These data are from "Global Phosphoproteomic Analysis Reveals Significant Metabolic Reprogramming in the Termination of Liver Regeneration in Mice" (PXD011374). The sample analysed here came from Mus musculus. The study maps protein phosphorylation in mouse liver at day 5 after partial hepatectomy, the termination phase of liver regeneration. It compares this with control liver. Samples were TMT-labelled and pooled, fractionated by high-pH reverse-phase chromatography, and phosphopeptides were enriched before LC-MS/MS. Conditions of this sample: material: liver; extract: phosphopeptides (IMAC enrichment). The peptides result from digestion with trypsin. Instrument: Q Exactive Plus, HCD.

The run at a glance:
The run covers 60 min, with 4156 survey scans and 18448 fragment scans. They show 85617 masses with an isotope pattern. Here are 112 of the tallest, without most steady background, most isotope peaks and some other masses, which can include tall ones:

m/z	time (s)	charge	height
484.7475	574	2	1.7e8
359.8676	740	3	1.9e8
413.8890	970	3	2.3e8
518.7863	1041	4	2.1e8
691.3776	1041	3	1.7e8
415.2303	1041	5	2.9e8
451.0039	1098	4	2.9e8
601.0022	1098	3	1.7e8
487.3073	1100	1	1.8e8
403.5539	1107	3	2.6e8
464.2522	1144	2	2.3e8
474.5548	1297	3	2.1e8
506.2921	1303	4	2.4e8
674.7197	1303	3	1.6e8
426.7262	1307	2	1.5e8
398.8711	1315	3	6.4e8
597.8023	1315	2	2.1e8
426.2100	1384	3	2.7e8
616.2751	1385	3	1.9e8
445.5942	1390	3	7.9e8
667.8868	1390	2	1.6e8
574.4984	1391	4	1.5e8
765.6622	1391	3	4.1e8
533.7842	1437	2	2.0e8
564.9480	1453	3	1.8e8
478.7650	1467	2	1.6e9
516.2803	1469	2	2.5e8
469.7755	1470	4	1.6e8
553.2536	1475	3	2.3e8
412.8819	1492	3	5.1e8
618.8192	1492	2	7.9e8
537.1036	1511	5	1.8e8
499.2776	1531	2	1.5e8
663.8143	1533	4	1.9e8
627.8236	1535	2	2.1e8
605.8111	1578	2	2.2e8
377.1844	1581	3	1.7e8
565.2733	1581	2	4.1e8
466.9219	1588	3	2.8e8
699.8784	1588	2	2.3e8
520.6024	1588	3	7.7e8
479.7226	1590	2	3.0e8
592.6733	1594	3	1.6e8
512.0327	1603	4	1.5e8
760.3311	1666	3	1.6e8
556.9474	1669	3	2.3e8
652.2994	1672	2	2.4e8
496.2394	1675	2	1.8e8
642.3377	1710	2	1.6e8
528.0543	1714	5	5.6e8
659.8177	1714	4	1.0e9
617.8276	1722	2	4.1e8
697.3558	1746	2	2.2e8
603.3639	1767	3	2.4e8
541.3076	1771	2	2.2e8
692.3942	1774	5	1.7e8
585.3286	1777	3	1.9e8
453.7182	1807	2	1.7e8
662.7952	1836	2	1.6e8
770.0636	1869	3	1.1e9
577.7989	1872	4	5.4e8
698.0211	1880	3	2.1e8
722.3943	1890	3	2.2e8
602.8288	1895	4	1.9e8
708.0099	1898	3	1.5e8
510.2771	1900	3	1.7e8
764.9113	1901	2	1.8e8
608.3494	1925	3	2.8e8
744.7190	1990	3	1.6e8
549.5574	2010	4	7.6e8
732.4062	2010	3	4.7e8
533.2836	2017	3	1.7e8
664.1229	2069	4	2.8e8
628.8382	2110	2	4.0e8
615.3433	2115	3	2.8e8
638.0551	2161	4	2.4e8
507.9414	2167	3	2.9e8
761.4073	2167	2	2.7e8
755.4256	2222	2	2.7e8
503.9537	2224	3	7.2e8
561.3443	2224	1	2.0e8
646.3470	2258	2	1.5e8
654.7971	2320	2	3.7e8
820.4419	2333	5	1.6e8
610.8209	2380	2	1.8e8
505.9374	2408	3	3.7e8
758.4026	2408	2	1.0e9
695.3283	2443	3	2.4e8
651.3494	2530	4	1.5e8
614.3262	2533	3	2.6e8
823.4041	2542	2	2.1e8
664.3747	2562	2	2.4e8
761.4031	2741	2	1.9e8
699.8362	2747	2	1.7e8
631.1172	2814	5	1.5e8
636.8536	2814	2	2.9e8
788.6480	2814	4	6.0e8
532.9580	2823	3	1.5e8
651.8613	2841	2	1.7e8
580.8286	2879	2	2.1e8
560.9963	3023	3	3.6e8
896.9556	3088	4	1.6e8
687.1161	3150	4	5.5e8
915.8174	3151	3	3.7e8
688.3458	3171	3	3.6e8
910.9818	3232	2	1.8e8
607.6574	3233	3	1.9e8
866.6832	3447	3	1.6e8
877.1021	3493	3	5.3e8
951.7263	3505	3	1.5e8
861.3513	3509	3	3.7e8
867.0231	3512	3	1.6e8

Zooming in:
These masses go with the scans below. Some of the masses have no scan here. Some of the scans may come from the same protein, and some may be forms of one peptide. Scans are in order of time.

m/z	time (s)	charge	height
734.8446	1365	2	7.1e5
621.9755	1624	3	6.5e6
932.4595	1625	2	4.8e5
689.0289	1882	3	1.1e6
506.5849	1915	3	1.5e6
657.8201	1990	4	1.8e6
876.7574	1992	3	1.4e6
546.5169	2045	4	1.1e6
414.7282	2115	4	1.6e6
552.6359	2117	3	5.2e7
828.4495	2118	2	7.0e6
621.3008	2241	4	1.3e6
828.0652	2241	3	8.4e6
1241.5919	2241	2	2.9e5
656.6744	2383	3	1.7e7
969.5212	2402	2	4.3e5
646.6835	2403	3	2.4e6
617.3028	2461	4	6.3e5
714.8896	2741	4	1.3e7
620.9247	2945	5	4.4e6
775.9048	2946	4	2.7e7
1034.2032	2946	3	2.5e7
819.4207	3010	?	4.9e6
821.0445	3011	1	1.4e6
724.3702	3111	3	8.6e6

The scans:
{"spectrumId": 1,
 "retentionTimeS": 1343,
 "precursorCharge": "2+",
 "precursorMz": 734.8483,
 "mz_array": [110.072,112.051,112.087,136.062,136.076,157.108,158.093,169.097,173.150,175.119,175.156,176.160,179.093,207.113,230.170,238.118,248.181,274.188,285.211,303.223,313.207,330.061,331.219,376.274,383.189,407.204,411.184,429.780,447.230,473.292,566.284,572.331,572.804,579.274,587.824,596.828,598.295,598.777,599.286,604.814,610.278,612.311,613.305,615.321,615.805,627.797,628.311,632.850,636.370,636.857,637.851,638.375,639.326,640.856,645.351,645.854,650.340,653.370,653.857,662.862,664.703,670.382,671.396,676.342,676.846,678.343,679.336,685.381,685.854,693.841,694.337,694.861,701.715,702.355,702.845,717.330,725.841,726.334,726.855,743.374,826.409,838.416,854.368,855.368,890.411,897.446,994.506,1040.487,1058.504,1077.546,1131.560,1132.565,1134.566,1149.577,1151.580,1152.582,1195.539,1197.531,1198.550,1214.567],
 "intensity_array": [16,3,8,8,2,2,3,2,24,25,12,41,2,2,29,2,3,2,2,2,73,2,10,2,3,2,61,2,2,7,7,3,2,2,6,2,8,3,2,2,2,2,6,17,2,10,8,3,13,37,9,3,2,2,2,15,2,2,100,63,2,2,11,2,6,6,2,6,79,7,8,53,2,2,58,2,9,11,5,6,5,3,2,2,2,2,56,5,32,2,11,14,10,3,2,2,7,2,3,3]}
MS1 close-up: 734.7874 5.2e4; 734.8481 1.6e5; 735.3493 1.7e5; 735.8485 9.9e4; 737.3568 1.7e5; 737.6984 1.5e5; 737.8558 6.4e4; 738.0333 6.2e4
Peptide: (tmt)-T(ph)PAM(ox)QPAGSAGR
Match probability: 99%
Assigned peaks: {"precursor-H3PO4++": 685.85, "b1+": 411.18, "precursor-CH4SO++": 702.85, "y11-CH4SO+": 994.51, "y11+": 1058.50, "tag ion": 230.17, "y1+": 175.12, "y7+": 615.32, "precursor-NH3++": 726.33, "precursor-H2O++": 725.84, "y7-NH3+": 598.30, "immonium R-NH3": 112.09, "y8+": 743.37, "y11-H2O+": 1040.49, "a1+": 383.19, "y1-NH3+": 158.09, "y5+": 447.23, "y9+": 890.41, "y1-H2O+": 157.11, "b3+": 579.27, "b5+": 854.37}

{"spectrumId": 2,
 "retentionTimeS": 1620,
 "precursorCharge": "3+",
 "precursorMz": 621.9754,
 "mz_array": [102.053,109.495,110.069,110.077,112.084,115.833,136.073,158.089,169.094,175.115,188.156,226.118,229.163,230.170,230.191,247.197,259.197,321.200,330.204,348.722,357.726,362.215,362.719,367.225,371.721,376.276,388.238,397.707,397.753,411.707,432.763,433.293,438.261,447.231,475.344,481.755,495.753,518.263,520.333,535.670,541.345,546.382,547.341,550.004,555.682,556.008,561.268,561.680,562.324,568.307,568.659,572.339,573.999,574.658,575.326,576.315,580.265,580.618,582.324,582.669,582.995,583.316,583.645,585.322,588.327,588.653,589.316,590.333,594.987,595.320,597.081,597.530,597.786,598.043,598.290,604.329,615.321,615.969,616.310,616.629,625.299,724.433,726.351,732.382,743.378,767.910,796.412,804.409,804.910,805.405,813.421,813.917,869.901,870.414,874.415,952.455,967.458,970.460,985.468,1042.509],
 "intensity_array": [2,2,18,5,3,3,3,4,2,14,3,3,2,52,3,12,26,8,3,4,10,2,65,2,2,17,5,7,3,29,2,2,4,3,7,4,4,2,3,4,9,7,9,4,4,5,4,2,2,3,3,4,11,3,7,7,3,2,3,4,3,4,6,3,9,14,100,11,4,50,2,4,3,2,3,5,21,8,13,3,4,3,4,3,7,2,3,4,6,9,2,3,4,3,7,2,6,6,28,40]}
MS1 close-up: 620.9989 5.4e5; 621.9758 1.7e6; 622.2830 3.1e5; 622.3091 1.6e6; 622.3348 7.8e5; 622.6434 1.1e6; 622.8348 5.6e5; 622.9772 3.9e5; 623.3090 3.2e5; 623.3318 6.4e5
Against scan 1, this peptide measures about 395.22 Da heavier. Recurring here: that scan's y1+, y5+, y7+ and y8+.
Peptide: (tmt)-SAPRT(ph)PAMQPAGSAGR
Match probability: 99%
Assigned peaks: {"precursor-H3PO4+++": 589.32, "b5-H3PO4++": 362.72, "tag ion": 230.17, "y11+": 1042.51, "b5++": 411.71, "y7+": 615.32, "y1+": 175.12, "b4++": 321.20, "precursor-H2O+++": 615.97, "b9-H3PO4++": 576.32, "y8+": 743.38, "y9+": 874.42, "b2+": 388.24, "b9++": 625.30, "b8++": 561.27, "b7++": 495.75, "y8-NH3+": 726.35, "y7-NH3+": 598.29, "int. QP": 226.12, "b5-H3PO4+": 724.43, "y5+": 447.23, "b15-H3PO4++": 796.41, "b13-H3PO4++": 732.38, "b14-H3PO4++": 767.91, "y6+": 518.26}

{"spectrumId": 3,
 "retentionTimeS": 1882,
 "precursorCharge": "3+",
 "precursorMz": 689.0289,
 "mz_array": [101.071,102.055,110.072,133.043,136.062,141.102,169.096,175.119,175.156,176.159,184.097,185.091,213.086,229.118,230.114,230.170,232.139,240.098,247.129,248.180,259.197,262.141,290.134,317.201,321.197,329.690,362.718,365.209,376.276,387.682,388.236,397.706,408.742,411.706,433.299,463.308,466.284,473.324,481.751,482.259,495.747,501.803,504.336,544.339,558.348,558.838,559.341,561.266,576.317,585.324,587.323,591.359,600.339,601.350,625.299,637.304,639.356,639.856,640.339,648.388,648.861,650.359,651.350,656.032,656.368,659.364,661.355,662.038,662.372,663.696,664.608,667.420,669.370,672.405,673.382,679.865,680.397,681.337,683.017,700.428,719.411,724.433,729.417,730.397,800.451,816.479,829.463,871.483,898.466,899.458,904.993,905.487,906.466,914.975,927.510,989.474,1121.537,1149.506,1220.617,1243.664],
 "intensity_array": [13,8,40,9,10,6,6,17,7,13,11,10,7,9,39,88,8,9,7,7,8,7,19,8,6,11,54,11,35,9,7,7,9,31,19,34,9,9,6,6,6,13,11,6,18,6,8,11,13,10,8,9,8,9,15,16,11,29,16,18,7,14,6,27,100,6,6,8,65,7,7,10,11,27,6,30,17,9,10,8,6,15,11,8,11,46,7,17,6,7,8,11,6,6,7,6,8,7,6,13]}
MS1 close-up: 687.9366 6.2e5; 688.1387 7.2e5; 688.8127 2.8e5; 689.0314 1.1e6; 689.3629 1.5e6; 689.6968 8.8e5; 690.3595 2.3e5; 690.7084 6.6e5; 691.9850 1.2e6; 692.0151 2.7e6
Peptide: (tmt)-SAPRT(ph)PAMQPAGSAGK(tmt)
Match probability: 99%
Assigned peaks: {"precursor-H3PO4+++": 656.37, "tag ion": 230.17, "b5-H3PO4++": 362.72, "y7+": 816.48, "y1+": 376.28, "b5++": 411.71, "y2+": 433.30, "y5+": 648.39, "b9++": 625.30, "b5-H3PO4+": 724.43, "immonium Q": 101.07, "y11+": 1243.66, "b9-H3PO4++": 576.32, "y3+": 504.34, "b8++": 561.27, "precursor-H2O+++": 683.02, "y7++": 408.74, "y4+": 591.36, "b8+": 1121.54, "b1+": 317.20, "y8-NH3+": 927.51, "b2+": 388.24, "b4++": 321.20, "y6+": 719.41, "b7++": 495.75}

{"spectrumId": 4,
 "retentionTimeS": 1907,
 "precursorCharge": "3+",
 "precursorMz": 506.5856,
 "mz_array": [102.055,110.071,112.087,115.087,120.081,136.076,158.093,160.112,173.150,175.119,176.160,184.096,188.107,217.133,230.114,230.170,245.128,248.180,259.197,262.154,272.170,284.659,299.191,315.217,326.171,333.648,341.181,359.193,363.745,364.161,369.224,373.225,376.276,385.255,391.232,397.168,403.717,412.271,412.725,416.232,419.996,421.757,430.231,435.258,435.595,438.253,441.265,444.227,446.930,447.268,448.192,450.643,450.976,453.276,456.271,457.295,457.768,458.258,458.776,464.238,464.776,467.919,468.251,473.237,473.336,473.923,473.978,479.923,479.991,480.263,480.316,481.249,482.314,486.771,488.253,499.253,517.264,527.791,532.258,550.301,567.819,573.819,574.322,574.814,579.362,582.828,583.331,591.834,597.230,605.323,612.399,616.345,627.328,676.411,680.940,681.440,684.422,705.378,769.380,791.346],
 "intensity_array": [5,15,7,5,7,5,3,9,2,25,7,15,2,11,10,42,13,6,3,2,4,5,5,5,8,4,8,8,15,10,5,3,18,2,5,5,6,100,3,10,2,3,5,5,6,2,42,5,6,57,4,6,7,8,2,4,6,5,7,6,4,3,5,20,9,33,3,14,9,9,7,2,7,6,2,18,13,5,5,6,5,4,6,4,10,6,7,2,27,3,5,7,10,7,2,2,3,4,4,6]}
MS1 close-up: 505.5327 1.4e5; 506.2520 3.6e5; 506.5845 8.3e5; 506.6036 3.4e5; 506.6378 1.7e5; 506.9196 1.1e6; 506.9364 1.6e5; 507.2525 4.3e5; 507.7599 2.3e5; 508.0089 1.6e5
Peptide: (tmt)-S(ph)MS(ph)PPPK(tmt)R
Match probability: 99%
Assigned peaks: {"y5++": 412.27, "tag ion": 230.17, "precursor-H3PO4+++": 473.92, "b3-H3PO4+": 597.23, "y1+": 175.12, "y4++": 363.75, "immonium R-NH3": 112.09, "b2-H3PO4+": 430.23, "y3-NH3+": 612.40, "b1+": 397.17, "y3++": 315.22, "y1-NH3+": 158.09}

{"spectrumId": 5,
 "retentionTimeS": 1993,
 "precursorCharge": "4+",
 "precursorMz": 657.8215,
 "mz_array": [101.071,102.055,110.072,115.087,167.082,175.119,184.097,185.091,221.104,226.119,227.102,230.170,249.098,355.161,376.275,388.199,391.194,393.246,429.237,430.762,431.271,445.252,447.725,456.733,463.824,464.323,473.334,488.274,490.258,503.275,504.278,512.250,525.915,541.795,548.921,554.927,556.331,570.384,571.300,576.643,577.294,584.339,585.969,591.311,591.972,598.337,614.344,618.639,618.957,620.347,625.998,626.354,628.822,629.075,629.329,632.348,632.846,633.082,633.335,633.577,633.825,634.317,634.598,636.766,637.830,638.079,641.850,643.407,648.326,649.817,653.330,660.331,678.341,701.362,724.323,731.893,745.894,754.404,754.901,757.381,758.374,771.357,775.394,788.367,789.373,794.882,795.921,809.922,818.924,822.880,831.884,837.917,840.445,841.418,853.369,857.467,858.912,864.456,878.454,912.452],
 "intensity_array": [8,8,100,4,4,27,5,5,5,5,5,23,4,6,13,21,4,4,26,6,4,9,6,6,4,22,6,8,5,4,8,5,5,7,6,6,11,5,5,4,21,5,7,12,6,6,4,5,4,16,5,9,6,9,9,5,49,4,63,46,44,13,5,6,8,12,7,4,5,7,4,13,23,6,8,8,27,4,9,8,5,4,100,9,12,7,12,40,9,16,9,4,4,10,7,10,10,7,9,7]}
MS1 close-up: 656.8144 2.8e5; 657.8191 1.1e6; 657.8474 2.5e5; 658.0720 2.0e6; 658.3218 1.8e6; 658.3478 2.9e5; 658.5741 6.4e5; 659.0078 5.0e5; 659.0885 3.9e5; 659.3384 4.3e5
Peptide: (tmt)-EVQRDPQLS(ph)PEQHPSSLSER
Match probability: 99%
Assigned peaks: {"immonium H": 110.07, "y7+": 775.39, "b9-H3PO4++": 632.85, "b12-H3PO4++": 809.92, "y1+": 175.12, "b11-H3PO4++": 745.89, "b5++": 429.24, "y6+": 678.34, "tag ion": 230.17, "y7++": 388.20, "y6-H2O+": 660.33, "y5+": 591.31, "b12++": 858.91, "b5+": 857.47, "b13-H3PO4++": 878.45, "immonium Q": 101.07, "y7-H2O+": 757.38, "immonium E": 102.06, "y4+": 504.28, "b7++": 541.80, "y8+": 912.45, "b11++": 794.88, "y8++": 456.73, "b8++": 598.34, "y8-H2O++": 447.73, "int. PEQ": 355.16, "y9-NH3++": 512.25, "int. PQ": 226.12, "int. PS": 185.09, "int. PE": 227.10, "y7-NH3+": 758.37, "y3+": 391.19, "b5-NH3+": 840.45, "int. PS-H2O": 167.08}

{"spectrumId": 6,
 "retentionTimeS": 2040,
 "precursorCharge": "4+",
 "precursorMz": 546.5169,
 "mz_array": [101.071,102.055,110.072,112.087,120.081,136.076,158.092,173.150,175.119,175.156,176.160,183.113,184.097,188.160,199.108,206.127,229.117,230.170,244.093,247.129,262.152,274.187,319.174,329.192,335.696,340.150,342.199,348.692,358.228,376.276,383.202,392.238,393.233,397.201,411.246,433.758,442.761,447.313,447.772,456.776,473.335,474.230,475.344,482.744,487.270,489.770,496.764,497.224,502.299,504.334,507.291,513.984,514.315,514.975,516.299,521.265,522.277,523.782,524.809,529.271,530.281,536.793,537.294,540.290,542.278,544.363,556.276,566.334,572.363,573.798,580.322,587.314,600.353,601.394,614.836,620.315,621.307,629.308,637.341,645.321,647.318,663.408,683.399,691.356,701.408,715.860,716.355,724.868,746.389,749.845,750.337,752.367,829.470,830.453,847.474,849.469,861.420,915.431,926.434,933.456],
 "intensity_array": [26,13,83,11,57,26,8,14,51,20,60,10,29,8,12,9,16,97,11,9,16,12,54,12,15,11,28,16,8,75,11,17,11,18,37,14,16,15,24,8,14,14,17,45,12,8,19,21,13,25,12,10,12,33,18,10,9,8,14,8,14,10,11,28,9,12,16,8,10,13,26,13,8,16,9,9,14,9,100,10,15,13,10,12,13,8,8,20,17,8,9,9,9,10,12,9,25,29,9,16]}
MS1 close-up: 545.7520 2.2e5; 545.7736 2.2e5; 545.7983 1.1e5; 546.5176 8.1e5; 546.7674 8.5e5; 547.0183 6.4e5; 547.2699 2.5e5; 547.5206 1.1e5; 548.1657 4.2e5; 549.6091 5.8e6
Peptide: (tmt)-RQSS(ph)LTFQSSDPEHVR
Match probability: 60%
Next best: (tmt)-RQS(ph)SLTFQSSDPEHVR, probability 35%
These differ only in where the modification sits.
Assigned peaks for the first candidate: {"y5+": 637.34, "tag ion": 230.17, "immonium H": 110.07, "immonium F": 120.08, "y5++": 319.17, "y1+": 175.12, "b6-H2O++": 482.74, "y3+": 411.25, "y4+": 540.29, "immonium Q": 101.07, "b8-H3PO4++": 580.32, "b11-H3PO4++": 724.87, "b7-H3PO4++": 516.30, "b5-H3PO4++": 392.24, "b6-H3PO4++": 442.76, "b7-H2O++": 556.28, "b4-H3PO4++": 335.70, "immonium E": 102.06, "y2+": 274.19, "immonium R-NH3": 112.09, "y3-H2O+": 393.23, "y8+": 926.43, "y4-H2O+": 522.28, "b8++": 629.31, "y6+": 752.37, "y3++": 206.13, "y5-NH3+": 620.32, "y1-NH3+": 158.09}

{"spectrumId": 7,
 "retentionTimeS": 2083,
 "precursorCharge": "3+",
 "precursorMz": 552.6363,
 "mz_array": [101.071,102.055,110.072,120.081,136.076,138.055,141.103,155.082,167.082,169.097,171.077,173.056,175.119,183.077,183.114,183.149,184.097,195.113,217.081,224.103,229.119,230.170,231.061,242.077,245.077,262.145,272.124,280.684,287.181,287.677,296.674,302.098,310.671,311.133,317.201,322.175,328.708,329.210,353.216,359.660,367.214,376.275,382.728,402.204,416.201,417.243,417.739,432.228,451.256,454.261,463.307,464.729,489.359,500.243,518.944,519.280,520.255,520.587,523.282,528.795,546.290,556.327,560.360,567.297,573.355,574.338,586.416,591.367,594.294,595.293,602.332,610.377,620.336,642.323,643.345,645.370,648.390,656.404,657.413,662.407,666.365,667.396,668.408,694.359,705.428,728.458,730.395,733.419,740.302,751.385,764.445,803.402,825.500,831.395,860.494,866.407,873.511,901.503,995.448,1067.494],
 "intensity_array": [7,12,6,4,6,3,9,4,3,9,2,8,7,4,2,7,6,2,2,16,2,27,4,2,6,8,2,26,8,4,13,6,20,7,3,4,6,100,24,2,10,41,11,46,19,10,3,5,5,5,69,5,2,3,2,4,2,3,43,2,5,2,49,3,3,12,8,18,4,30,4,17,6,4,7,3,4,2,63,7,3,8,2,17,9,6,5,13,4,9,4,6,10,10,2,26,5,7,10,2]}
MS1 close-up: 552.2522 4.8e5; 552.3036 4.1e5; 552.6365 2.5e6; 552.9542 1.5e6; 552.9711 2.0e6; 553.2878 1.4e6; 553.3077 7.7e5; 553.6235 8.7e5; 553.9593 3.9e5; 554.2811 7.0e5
Peptide: (tmt)-SHS(ph)PLPAPPSK(tmt)
Match probability: 99%
Assigned peaks: {"y4++": 329.21, "y2+": 463.31, "y4+": 657.41, "y3+": 560.36, "b3-H3PO4+": 523.28, "y1+": 376.28, "tag ion": 230.17, "y3++": 280.68, "b4-H3PO4++": 310.67, "b5++": 416.20, "b5-H3PO4+": 733.42, "y6+": 825.50, "b5+": 831.40, "b5-H3PO4++": 367.21, "int. PA-CO": 141.10, "int. PA": 169.10, "b3-H3PO4++": 262.15, "b3++": 311.13, "b7-H3PO4+": 901.50, "immonium H": 110.07, "b4-H3PO4+": 620.34, "a5+": 803.40, "b2+": 454.26, "b7-H3PO4++": 451.26, "b6++": 464.73, "b1+": 317.20, "b7++": 500.24, "b4++": 359.66, "int. PP": 195.11}

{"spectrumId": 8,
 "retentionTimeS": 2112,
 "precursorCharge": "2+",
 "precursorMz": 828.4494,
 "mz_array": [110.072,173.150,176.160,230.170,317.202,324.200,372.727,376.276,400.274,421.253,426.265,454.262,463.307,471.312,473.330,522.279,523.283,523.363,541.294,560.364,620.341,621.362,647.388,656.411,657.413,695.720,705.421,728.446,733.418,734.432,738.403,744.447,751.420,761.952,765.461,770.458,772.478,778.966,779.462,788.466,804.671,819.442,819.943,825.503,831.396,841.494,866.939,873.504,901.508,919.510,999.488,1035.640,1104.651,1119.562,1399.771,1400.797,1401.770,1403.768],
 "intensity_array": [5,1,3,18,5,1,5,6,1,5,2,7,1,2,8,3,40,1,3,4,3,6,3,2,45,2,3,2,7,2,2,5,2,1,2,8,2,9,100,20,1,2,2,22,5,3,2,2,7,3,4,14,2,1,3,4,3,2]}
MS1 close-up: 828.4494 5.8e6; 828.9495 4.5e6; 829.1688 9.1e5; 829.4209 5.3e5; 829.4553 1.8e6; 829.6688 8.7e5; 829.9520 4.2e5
The same neutral mass as scan 7, in a different charge state and at about the same time. Recurring here: that scan's b1+, b2+, b5+, y1+, y2+, y3+, y4+ and y6+.
Peptide: (tmt)-SHS(ph)PLPAPPSK(tmt)
Match probability: 99%
Assigned peaks: {"precursor-H3PO4++": 779.46, "y4+": 657.41, "b3-H3PO4+": 523.28, "y6+": 825.50, "tag ion": 230.17, "y8+": 1035.64, "b2+": 454.26, "b5-H3PO4+": 733.42, "b7-H3PO4+": 901.51, "y10-H3PO4++": 621.36, "y1+": 376.28, "immonium H": 110.07, "b5+": 831.40, "b1+": 317.20, "y3+": 560.36, "b7+": 999.49, "b4-H3PO4+": 620.34, "a2+": 426.27, "y5+": 728.45, "precursor-NH3++": 819.94, "precursor-H2O++": 819.44, "y9-H3PO4+": 1104.65, "y2+": 463.31}

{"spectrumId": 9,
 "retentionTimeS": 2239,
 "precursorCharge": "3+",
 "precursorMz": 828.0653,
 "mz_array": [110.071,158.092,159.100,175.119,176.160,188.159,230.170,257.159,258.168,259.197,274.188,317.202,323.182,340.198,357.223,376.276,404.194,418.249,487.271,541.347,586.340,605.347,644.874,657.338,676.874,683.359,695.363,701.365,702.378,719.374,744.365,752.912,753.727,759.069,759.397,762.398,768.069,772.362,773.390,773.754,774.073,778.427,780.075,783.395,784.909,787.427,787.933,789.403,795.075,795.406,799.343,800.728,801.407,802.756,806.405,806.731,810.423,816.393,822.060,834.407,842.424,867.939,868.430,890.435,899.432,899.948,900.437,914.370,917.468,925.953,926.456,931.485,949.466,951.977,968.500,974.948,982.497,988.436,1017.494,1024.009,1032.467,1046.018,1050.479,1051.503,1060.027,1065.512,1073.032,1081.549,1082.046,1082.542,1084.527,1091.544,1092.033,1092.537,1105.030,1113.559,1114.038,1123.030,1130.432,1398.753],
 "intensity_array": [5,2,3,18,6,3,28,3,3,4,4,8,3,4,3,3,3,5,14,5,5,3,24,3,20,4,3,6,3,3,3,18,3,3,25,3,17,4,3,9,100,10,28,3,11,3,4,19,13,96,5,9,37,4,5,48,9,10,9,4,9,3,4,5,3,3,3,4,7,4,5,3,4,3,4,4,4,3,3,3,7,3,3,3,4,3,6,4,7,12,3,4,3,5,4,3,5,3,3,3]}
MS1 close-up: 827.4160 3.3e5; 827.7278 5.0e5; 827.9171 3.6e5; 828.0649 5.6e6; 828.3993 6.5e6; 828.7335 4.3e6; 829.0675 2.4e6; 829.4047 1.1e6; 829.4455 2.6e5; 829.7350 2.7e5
Peptide: (tmt)-STS(ph)VDDTDK(tmt)SSSEAIM(ox)VR
Match probability: 98%
Assigned peaks: {"precursor-H3PO4+++": 795.41, "precursor-CH4SO+++": 806.73, "tag ion": 230.17, "y10-CH4SO++": 644.87, "y10++": 676.87, "y12-CH4SO++": 752.91, "y1+": 175.12, "b3-H3PO4+": 487.27, "y12++": 784.91, "b6-H3PO4+": 816.39, "y13-CH4SO++": 810.42, "precursor-H2O+++": 822.06, "y13++": 842.42, "b1+": 317.20, "b8-H3PO4+": 1032.47, "y15-CH4SO++": 917.47, "b5-H3PO4+": 701.37, "b4-H3PO4+": 586.34, "b2+": 418.25, "b14-H3PO4++ isotope": 926.46, "y5-CH4SO+": 541.35, "y8-H2O+": 890.44, "b5+": 799.34, "b6+": 914.37, "y15++": 949.47, "b14-H3PO4++": 925.95, "b14++": 974.95, "b15-H3PO4++": 982.50, "y2+": 274.19, "y5+": 605.35, "y3-CH4SO+": 357.22, "b9-H3PO4++": 695.36, "y3-NH3+": 404.19, "y2-NH3+": 257.16, "y9-CH4SO+": 931.49, "y1-NH3+": 158.09}

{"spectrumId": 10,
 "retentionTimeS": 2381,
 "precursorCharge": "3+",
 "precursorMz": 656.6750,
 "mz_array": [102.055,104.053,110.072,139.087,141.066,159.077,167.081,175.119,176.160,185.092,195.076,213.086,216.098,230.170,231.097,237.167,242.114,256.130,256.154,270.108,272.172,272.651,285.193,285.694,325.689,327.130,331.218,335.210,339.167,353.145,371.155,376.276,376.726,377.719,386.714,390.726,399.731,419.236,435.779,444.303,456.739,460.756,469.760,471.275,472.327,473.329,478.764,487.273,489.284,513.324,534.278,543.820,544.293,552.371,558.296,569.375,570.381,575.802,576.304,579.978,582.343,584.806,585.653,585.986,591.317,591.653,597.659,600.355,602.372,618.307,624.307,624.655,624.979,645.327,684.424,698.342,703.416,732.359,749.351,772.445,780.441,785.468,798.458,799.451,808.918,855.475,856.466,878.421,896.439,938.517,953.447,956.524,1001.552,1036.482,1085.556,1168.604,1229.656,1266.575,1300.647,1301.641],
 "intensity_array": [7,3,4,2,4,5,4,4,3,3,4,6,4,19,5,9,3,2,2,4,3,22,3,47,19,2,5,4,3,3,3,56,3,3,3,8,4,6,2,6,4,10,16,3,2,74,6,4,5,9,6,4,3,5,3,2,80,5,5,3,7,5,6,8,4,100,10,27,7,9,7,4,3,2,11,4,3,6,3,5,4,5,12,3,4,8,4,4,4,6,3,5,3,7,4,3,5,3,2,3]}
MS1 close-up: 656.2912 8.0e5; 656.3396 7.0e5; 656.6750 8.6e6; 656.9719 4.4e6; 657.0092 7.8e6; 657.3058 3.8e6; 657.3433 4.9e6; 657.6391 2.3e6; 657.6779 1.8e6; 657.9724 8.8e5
Peptide: (tmt)-TLSS(ph)PTGTETNPPK(tmt)
Match probability: 55%
Next best: (tmt)-TLS(ph)SPTGTETNPPK(tmt), probability 40%
These differ only in where the modification sits.
Assigned peaks for the first candidate: {"y3+": 570.38, "y2+": 473.33, "y1+": 376.28, "y3++": 285.69, "b4-H3PO4+": 600.36, "tag ion": 230.17, "b6-H3PO4+": 798.46, "y4+": 684.42, "b3-H2O+": 513.32, "y2++": 237.17, "b7-H3PO4+": 855.48, "b8-H2O+": 1036.48, "immonium E": 102.06, "b2+": 444.30, "int. TE-H2O": 213.09, "b8-H3PO4+": 956.52, "y5+": 785.47, "b1+": 331.22, "int. TG": 159.08, "int. TE": 231.10, "y3-H2O+": 552.37, "int. TN": 216.10, "int. TG-H2O": 141.07, "b6+": 896.44, "b6-H2O+": 878.42, "b10-H2O+": 1266.58, "b7+": 953.45, "int. PTG": 256.13, "b11-H3PO4+": 1300.65}

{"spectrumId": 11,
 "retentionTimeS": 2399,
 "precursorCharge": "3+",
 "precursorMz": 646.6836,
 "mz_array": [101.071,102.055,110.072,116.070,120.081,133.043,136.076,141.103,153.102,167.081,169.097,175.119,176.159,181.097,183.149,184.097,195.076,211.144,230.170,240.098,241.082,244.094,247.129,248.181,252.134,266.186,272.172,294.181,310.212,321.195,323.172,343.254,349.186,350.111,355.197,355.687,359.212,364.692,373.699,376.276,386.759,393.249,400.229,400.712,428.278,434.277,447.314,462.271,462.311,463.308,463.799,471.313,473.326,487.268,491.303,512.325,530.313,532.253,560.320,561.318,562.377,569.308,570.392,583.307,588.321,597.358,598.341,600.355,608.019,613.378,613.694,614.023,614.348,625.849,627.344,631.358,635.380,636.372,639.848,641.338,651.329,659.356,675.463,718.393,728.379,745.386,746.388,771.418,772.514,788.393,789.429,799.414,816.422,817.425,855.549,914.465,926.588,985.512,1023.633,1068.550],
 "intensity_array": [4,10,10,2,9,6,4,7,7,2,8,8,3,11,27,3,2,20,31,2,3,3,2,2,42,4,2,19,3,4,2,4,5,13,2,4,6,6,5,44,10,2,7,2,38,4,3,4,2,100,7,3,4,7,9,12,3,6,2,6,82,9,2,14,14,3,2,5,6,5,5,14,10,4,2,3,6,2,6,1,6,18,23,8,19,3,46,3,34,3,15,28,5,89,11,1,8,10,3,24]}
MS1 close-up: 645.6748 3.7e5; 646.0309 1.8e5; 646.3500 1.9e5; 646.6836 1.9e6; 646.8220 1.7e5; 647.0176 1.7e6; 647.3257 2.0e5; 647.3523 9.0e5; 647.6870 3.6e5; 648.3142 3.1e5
Peptide: (tmt)-EQTASAPAT(ph)PLVSK(tmt)
Match probability: 99%
Assigned peaks: {"y2+": 463.31, "b6+": 817.43, "y3+": 562.38, "b5+": 746.39, "y1+": 376.28, "y6-H3PO4++": 428.28, "y5+": 772.51, "tag ion": 230.17, "b6-H2O+": 799.41, "int. PL-CO": 183.15, "b9-H3PO4+": 1068.55, "y4+": 675.46, "int. PL": 211.14, "b5-H2O+": 728.38, "b4+": 659.36, "a6+": 789.43, "precursor-H3PO4+++": 614.02, "b3+": 588.32, "int. PAT(ph)": 350.11, "y8-H3PO4++": 512.33, "y6-H3PO4+": 855.55, "immonium E": 102.06, "y5++": 386.76, "b8+": 985.51, "a5+": 718.39, "int. AP": 169.10, "y7-H3PO4+": 926.59, "b2+": 487.27, "int. AP-CO": 141.10, "y7-H3PO4++": 463.80, "y8++": 561.32, "b1+": 359.21, "immonium Q": 101.07, "y8-H3PO4+": 1023.63, "a4+": 631.36, "int. PLV": 310.21, "a3+": 560.32, "b4-H2O+": 641.34}

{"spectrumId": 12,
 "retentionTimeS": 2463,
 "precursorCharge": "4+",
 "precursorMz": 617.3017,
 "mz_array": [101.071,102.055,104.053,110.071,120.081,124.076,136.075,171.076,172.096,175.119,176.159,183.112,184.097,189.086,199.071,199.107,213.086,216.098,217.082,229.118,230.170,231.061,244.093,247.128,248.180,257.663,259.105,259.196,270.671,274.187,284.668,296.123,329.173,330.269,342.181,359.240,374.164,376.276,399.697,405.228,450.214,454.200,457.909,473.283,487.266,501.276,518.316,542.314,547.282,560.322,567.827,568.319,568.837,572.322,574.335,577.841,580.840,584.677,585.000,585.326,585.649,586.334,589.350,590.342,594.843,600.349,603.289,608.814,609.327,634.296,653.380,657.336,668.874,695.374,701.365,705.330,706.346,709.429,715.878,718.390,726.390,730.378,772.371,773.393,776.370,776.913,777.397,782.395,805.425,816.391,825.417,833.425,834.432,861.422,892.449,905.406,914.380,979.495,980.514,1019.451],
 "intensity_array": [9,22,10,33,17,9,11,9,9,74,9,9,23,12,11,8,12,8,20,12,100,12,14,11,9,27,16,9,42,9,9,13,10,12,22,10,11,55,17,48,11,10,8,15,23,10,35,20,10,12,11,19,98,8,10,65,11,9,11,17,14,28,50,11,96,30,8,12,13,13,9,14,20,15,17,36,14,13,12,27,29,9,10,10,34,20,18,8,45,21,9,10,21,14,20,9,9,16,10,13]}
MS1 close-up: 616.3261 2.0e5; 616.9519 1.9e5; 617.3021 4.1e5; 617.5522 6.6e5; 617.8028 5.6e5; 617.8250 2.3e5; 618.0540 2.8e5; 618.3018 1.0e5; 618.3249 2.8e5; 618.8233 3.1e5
Peptide: (tmt)-S(ph)TSVDDTDK(tmt)SSSEAIMVR
Match probability: 45%
Next best: (tmt)-STS(ph)VDDTDK(tmt)SSSEAIMVR, probability 25%; (tmt)-ST(ph)SVDDTDK(tmt)SSSEAIMVR, probability 25%
These differ only in where the modification sits.
Assigned peaks for the first candidate: {"tag ion": 230.17, "y1+": 175.12, "y5+": 589.35, "y3+": 405.23, "y7+": 805.43, "y4+": 518.32, "y11++": 726.39, "b4-H3PO4+": 586.33, "y6+": 718.39, "b3-H3PO4+": 487.27, "immonium E": 102.06, "y13++": 834.43, "b6-H3PO4+": 816.39, "y10++": 668.87, "y8+": 892.45, "y12++": 776.91, "int. DK(tmt)S-H2O": 542.31, "b5-H3PO4+": 701.37, "y9+": 979.50, "b9-H3PO4++": 695.37, "int. DK(tmt)S": 560.32, "int. TDK(tmt)": 574.34, "immonium M": 104.05, "y13-H2O++": 825.42, "b6+": 914.38, "y2+": 274.19, "b11-H3PO4++": 782.40, "y5-NH3+": 572.32}

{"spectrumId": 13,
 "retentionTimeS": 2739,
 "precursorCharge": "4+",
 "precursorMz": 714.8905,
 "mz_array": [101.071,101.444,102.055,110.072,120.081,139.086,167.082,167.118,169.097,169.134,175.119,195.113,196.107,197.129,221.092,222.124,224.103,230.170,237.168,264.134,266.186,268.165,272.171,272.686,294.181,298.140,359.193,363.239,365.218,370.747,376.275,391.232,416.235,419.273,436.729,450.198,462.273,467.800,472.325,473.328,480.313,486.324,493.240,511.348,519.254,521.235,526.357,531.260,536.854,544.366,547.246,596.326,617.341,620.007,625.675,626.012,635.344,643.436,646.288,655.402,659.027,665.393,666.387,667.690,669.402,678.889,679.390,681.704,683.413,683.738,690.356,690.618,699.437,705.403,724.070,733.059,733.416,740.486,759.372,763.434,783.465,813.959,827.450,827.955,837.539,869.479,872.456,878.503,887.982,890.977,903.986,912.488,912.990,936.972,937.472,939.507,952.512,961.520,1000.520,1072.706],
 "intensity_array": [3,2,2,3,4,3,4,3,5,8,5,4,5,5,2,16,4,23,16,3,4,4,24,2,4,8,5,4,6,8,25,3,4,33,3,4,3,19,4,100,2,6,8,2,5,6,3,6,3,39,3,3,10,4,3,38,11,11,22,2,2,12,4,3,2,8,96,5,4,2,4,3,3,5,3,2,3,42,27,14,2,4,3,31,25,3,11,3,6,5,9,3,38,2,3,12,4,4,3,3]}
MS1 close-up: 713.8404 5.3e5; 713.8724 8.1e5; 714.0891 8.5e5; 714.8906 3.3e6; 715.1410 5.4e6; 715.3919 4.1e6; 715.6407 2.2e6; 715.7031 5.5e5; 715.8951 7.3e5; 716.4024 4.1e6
Peptide: (tmt)-ADDDIIQK(tmt)PAETS(ph)PPPVAPK(tmt)
Match probability: 70%
Next best: (tmt)-ADDDIIQK(tmt)PAET(ph)SPPPVAPK(tmt), probability 25%
These differ only in where the modification sits.
Assigned peaks for the first candidate: {"y2+": 473.33, "b8++": 679.39, "y5+": 740.49, "y3+": 544.37, "b13-H3PO4++": 912.99, "y6++": 419.27, "b11++": 827.96, "b5+": 759.37, "y6+": 837.54, "y1+": 376.28, "tag ion": 230.17, "b4+": 646.29, "y7++": 467.80, "y2++": 237.17, "b10++": 763.43, "y4+": 643.44, "b6+": 872.46, "int. PAE": 298.14, "int. PV-CO": 169.13, "y5++": 370.75, "b3+": 531.26, "int. QK(tmt)": 486.32, "int. PPVA": 365.22, "int. PV": 197.13, "int. PA": 169.10, "int. PPV": 294.18, "b2+": 416.24, "b14-H3PO4++": 961.52, "int. PVA": 268.17, "int. PP": 195.11, "b7+": 1000.52, "b12-H2O++": 869.48, "immonium Q": 101.07, "int. PPPVA": 462.27, "int. PP-CO": 167.12, "y3-H2O+": 526.36, "int. PPPV": 391.23, "immonium E": 102.06, "y3++": 272.69, "int. K(tmt)PAE": 655.40}

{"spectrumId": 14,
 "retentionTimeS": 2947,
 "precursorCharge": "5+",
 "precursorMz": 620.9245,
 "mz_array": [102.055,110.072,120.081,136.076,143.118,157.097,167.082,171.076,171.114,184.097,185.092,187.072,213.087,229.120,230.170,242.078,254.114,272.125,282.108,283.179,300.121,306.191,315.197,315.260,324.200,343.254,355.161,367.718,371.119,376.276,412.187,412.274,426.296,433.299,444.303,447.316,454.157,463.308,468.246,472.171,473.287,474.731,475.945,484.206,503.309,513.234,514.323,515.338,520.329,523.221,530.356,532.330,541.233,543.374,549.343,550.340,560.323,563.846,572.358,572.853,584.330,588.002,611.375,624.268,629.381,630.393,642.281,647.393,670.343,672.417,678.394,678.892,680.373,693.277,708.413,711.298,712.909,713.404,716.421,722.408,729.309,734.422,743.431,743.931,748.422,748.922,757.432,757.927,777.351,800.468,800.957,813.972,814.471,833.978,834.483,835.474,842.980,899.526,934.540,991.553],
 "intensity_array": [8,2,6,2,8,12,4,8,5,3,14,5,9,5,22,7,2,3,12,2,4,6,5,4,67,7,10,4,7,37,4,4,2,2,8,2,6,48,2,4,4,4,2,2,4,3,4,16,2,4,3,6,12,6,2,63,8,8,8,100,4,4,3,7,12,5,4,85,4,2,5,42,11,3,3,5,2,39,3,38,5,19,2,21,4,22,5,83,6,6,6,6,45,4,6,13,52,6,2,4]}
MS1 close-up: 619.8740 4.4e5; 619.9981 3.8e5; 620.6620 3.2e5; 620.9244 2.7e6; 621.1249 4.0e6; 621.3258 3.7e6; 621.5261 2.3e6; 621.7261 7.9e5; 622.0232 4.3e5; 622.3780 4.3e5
Peptide: (tmt)-ITVEK(tmt)DPDSALGIS(ph)DGETSPSSK(tmt)
Match probability: 98%
Assigned peaks: {"b6++": 572.85, "y4+": 647.39, "b10++": 757.93, "y4++": 324.20, "y3+": 550.34, "b12++": 842.98, "y2+": 463.31, "b11++": 814.47, "b8++": 678.89, "b9-H2O++": 713.40, "b9++": 722.41, "y1+": 376.28, "tag ion": 230.17, "b10-H2O++": 748.92, "y5+": 734.42, "b5++": 515.34, "int. SP": 185.09, "y6+": 835.47, "int. SP-CO": 157.10, "int. PDS-H2O": 282.11, "y4-H2O+": 629.38, "int. DP": 213.09, "b2+": 444.30, "immonium E": 102.06, "int. LG-CO": 143.12, "b6-H2O++": 563.85, "b1+": 343.25, "y3-H2O+": 532.33, "b12-H2O++ isotope": 834.48, "b3+": 543.37, "b13++": 899.53, "y4-H2O++": 315.20, "int. LG": 171.11, "int. GE": 187.07, "int. VE": 229.12, "int. PDS": 300.12, "y5++": 367.72, "int. SP-H2O": 167.08, "b15-H3PO4++": 991.55, "b12-H2O++": 833.98, "a1+": 315.26, "y5-H2O+": 716.42, "int. SPS": 272.13, "int. SPS-H2O": 254.11, "b2-H2O+": 426.30, "b4+": 672.42}

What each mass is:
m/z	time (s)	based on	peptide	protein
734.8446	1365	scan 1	(tmt)-T(ph)PAM(ox)QPAGSAGR	a variant or close relative of Cobll1
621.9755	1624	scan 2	(tmt)-SAPRT(ph)PAMQPAGSAGR	a variant or close relative of Cobll1
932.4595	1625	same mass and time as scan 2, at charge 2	(tmt)-SAPRT(ph)PAMQPAGSAGR	a variant or close relative of Cobll1
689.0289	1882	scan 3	(tmt)-SAPRT(ph)PAMQPAGSAGK(tmt)	Cobll1
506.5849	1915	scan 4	(tmt)-S(ph)MS(ph)PPPK(tmt)R	Srsf6
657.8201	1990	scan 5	(tmt)-EVQRDPQLS(ph)PEQHPSSLSER	Cobll1
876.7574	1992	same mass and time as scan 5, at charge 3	(tmt)-EVQRDPQLS(ph)PEQHPSSLSER	Cobll1
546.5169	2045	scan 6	(tmt)-RQSS(ph)LTFQSSDPEHVR (site uncertain)	Cobll1
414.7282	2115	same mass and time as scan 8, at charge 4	(tmt)-SHS(ph)PLPAPPSK(tmt)	Srsf6
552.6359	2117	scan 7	(tmt)-SHS(ph)PLPAPPSK(tmt)	Srsf6
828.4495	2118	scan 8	(tmt)-SHS(ph)PLPAPPSK(tmt)	Srsf6
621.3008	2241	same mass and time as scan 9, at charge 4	(tmt)-STS(ph)VDDTDK(tmt)SSSEAIM(ox)VR	Cobll1
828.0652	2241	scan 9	(tmt)-STS(ph)VDDTDK(tmt)SSSEAIM(ox)VR	Cobll1
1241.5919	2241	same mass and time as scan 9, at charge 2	(tmt)-STS(ph)VDDTDK(tmt)SSSEAIM(ox)VR	Cobll1
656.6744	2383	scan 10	(tmt)-TLSS(ph)PTGTETNPPK(tmt) (site uncertain)	Cobll1
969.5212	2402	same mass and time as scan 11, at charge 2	(tmt)-EQTASAPAT(ph)PLVSK(tmt)	Cobll1
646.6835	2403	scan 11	(tmt)-EQTASAPAT(ph)PLVSK(tmt)	Cobll1
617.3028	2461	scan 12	(tmt)-S(ph)TSVDDTDK(tmt)SSSEAIMVR (site uncertain)	Cobll1
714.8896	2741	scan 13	(tmt)-ADDDIIQK(tmt)PAETS(ph)PPPVAPK(tmt) (site uncertain)	Cobll1
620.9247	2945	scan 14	(tmt)-ITVEK(tmt)DPDSALGIS(ph)DGETSPSSK(tmt)	Cobll1
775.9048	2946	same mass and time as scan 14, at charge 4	(tmt)-ITVEK(tmt)DPDSALGIS(ph)DGETSPSSK(tmt)	Cobll1
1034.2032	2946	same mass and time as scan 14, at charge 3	(tmt)-ITVEK(tmt)DPDSALGIS(ph)DGETSPSSK(tmt)	Cobll1
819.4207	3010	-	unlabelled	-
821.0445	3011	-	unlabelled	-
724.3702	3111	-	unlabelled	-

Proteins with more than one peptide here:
- Scans 1, 2, 3, 5, 6, 9, 10, 11, 12, 13 and 14: 10 peptides of Cordon-bleu protein-like 1 (Cobll1, Q3UMF0) or of its close relatives.
- Scans 4, 7 and 8: 2 peptides of Serine/arginine-rich splicing factor 6 (Srsf6, Q3TWW8). These scans cover residues 301-311 and 314-321 of its 339 residues.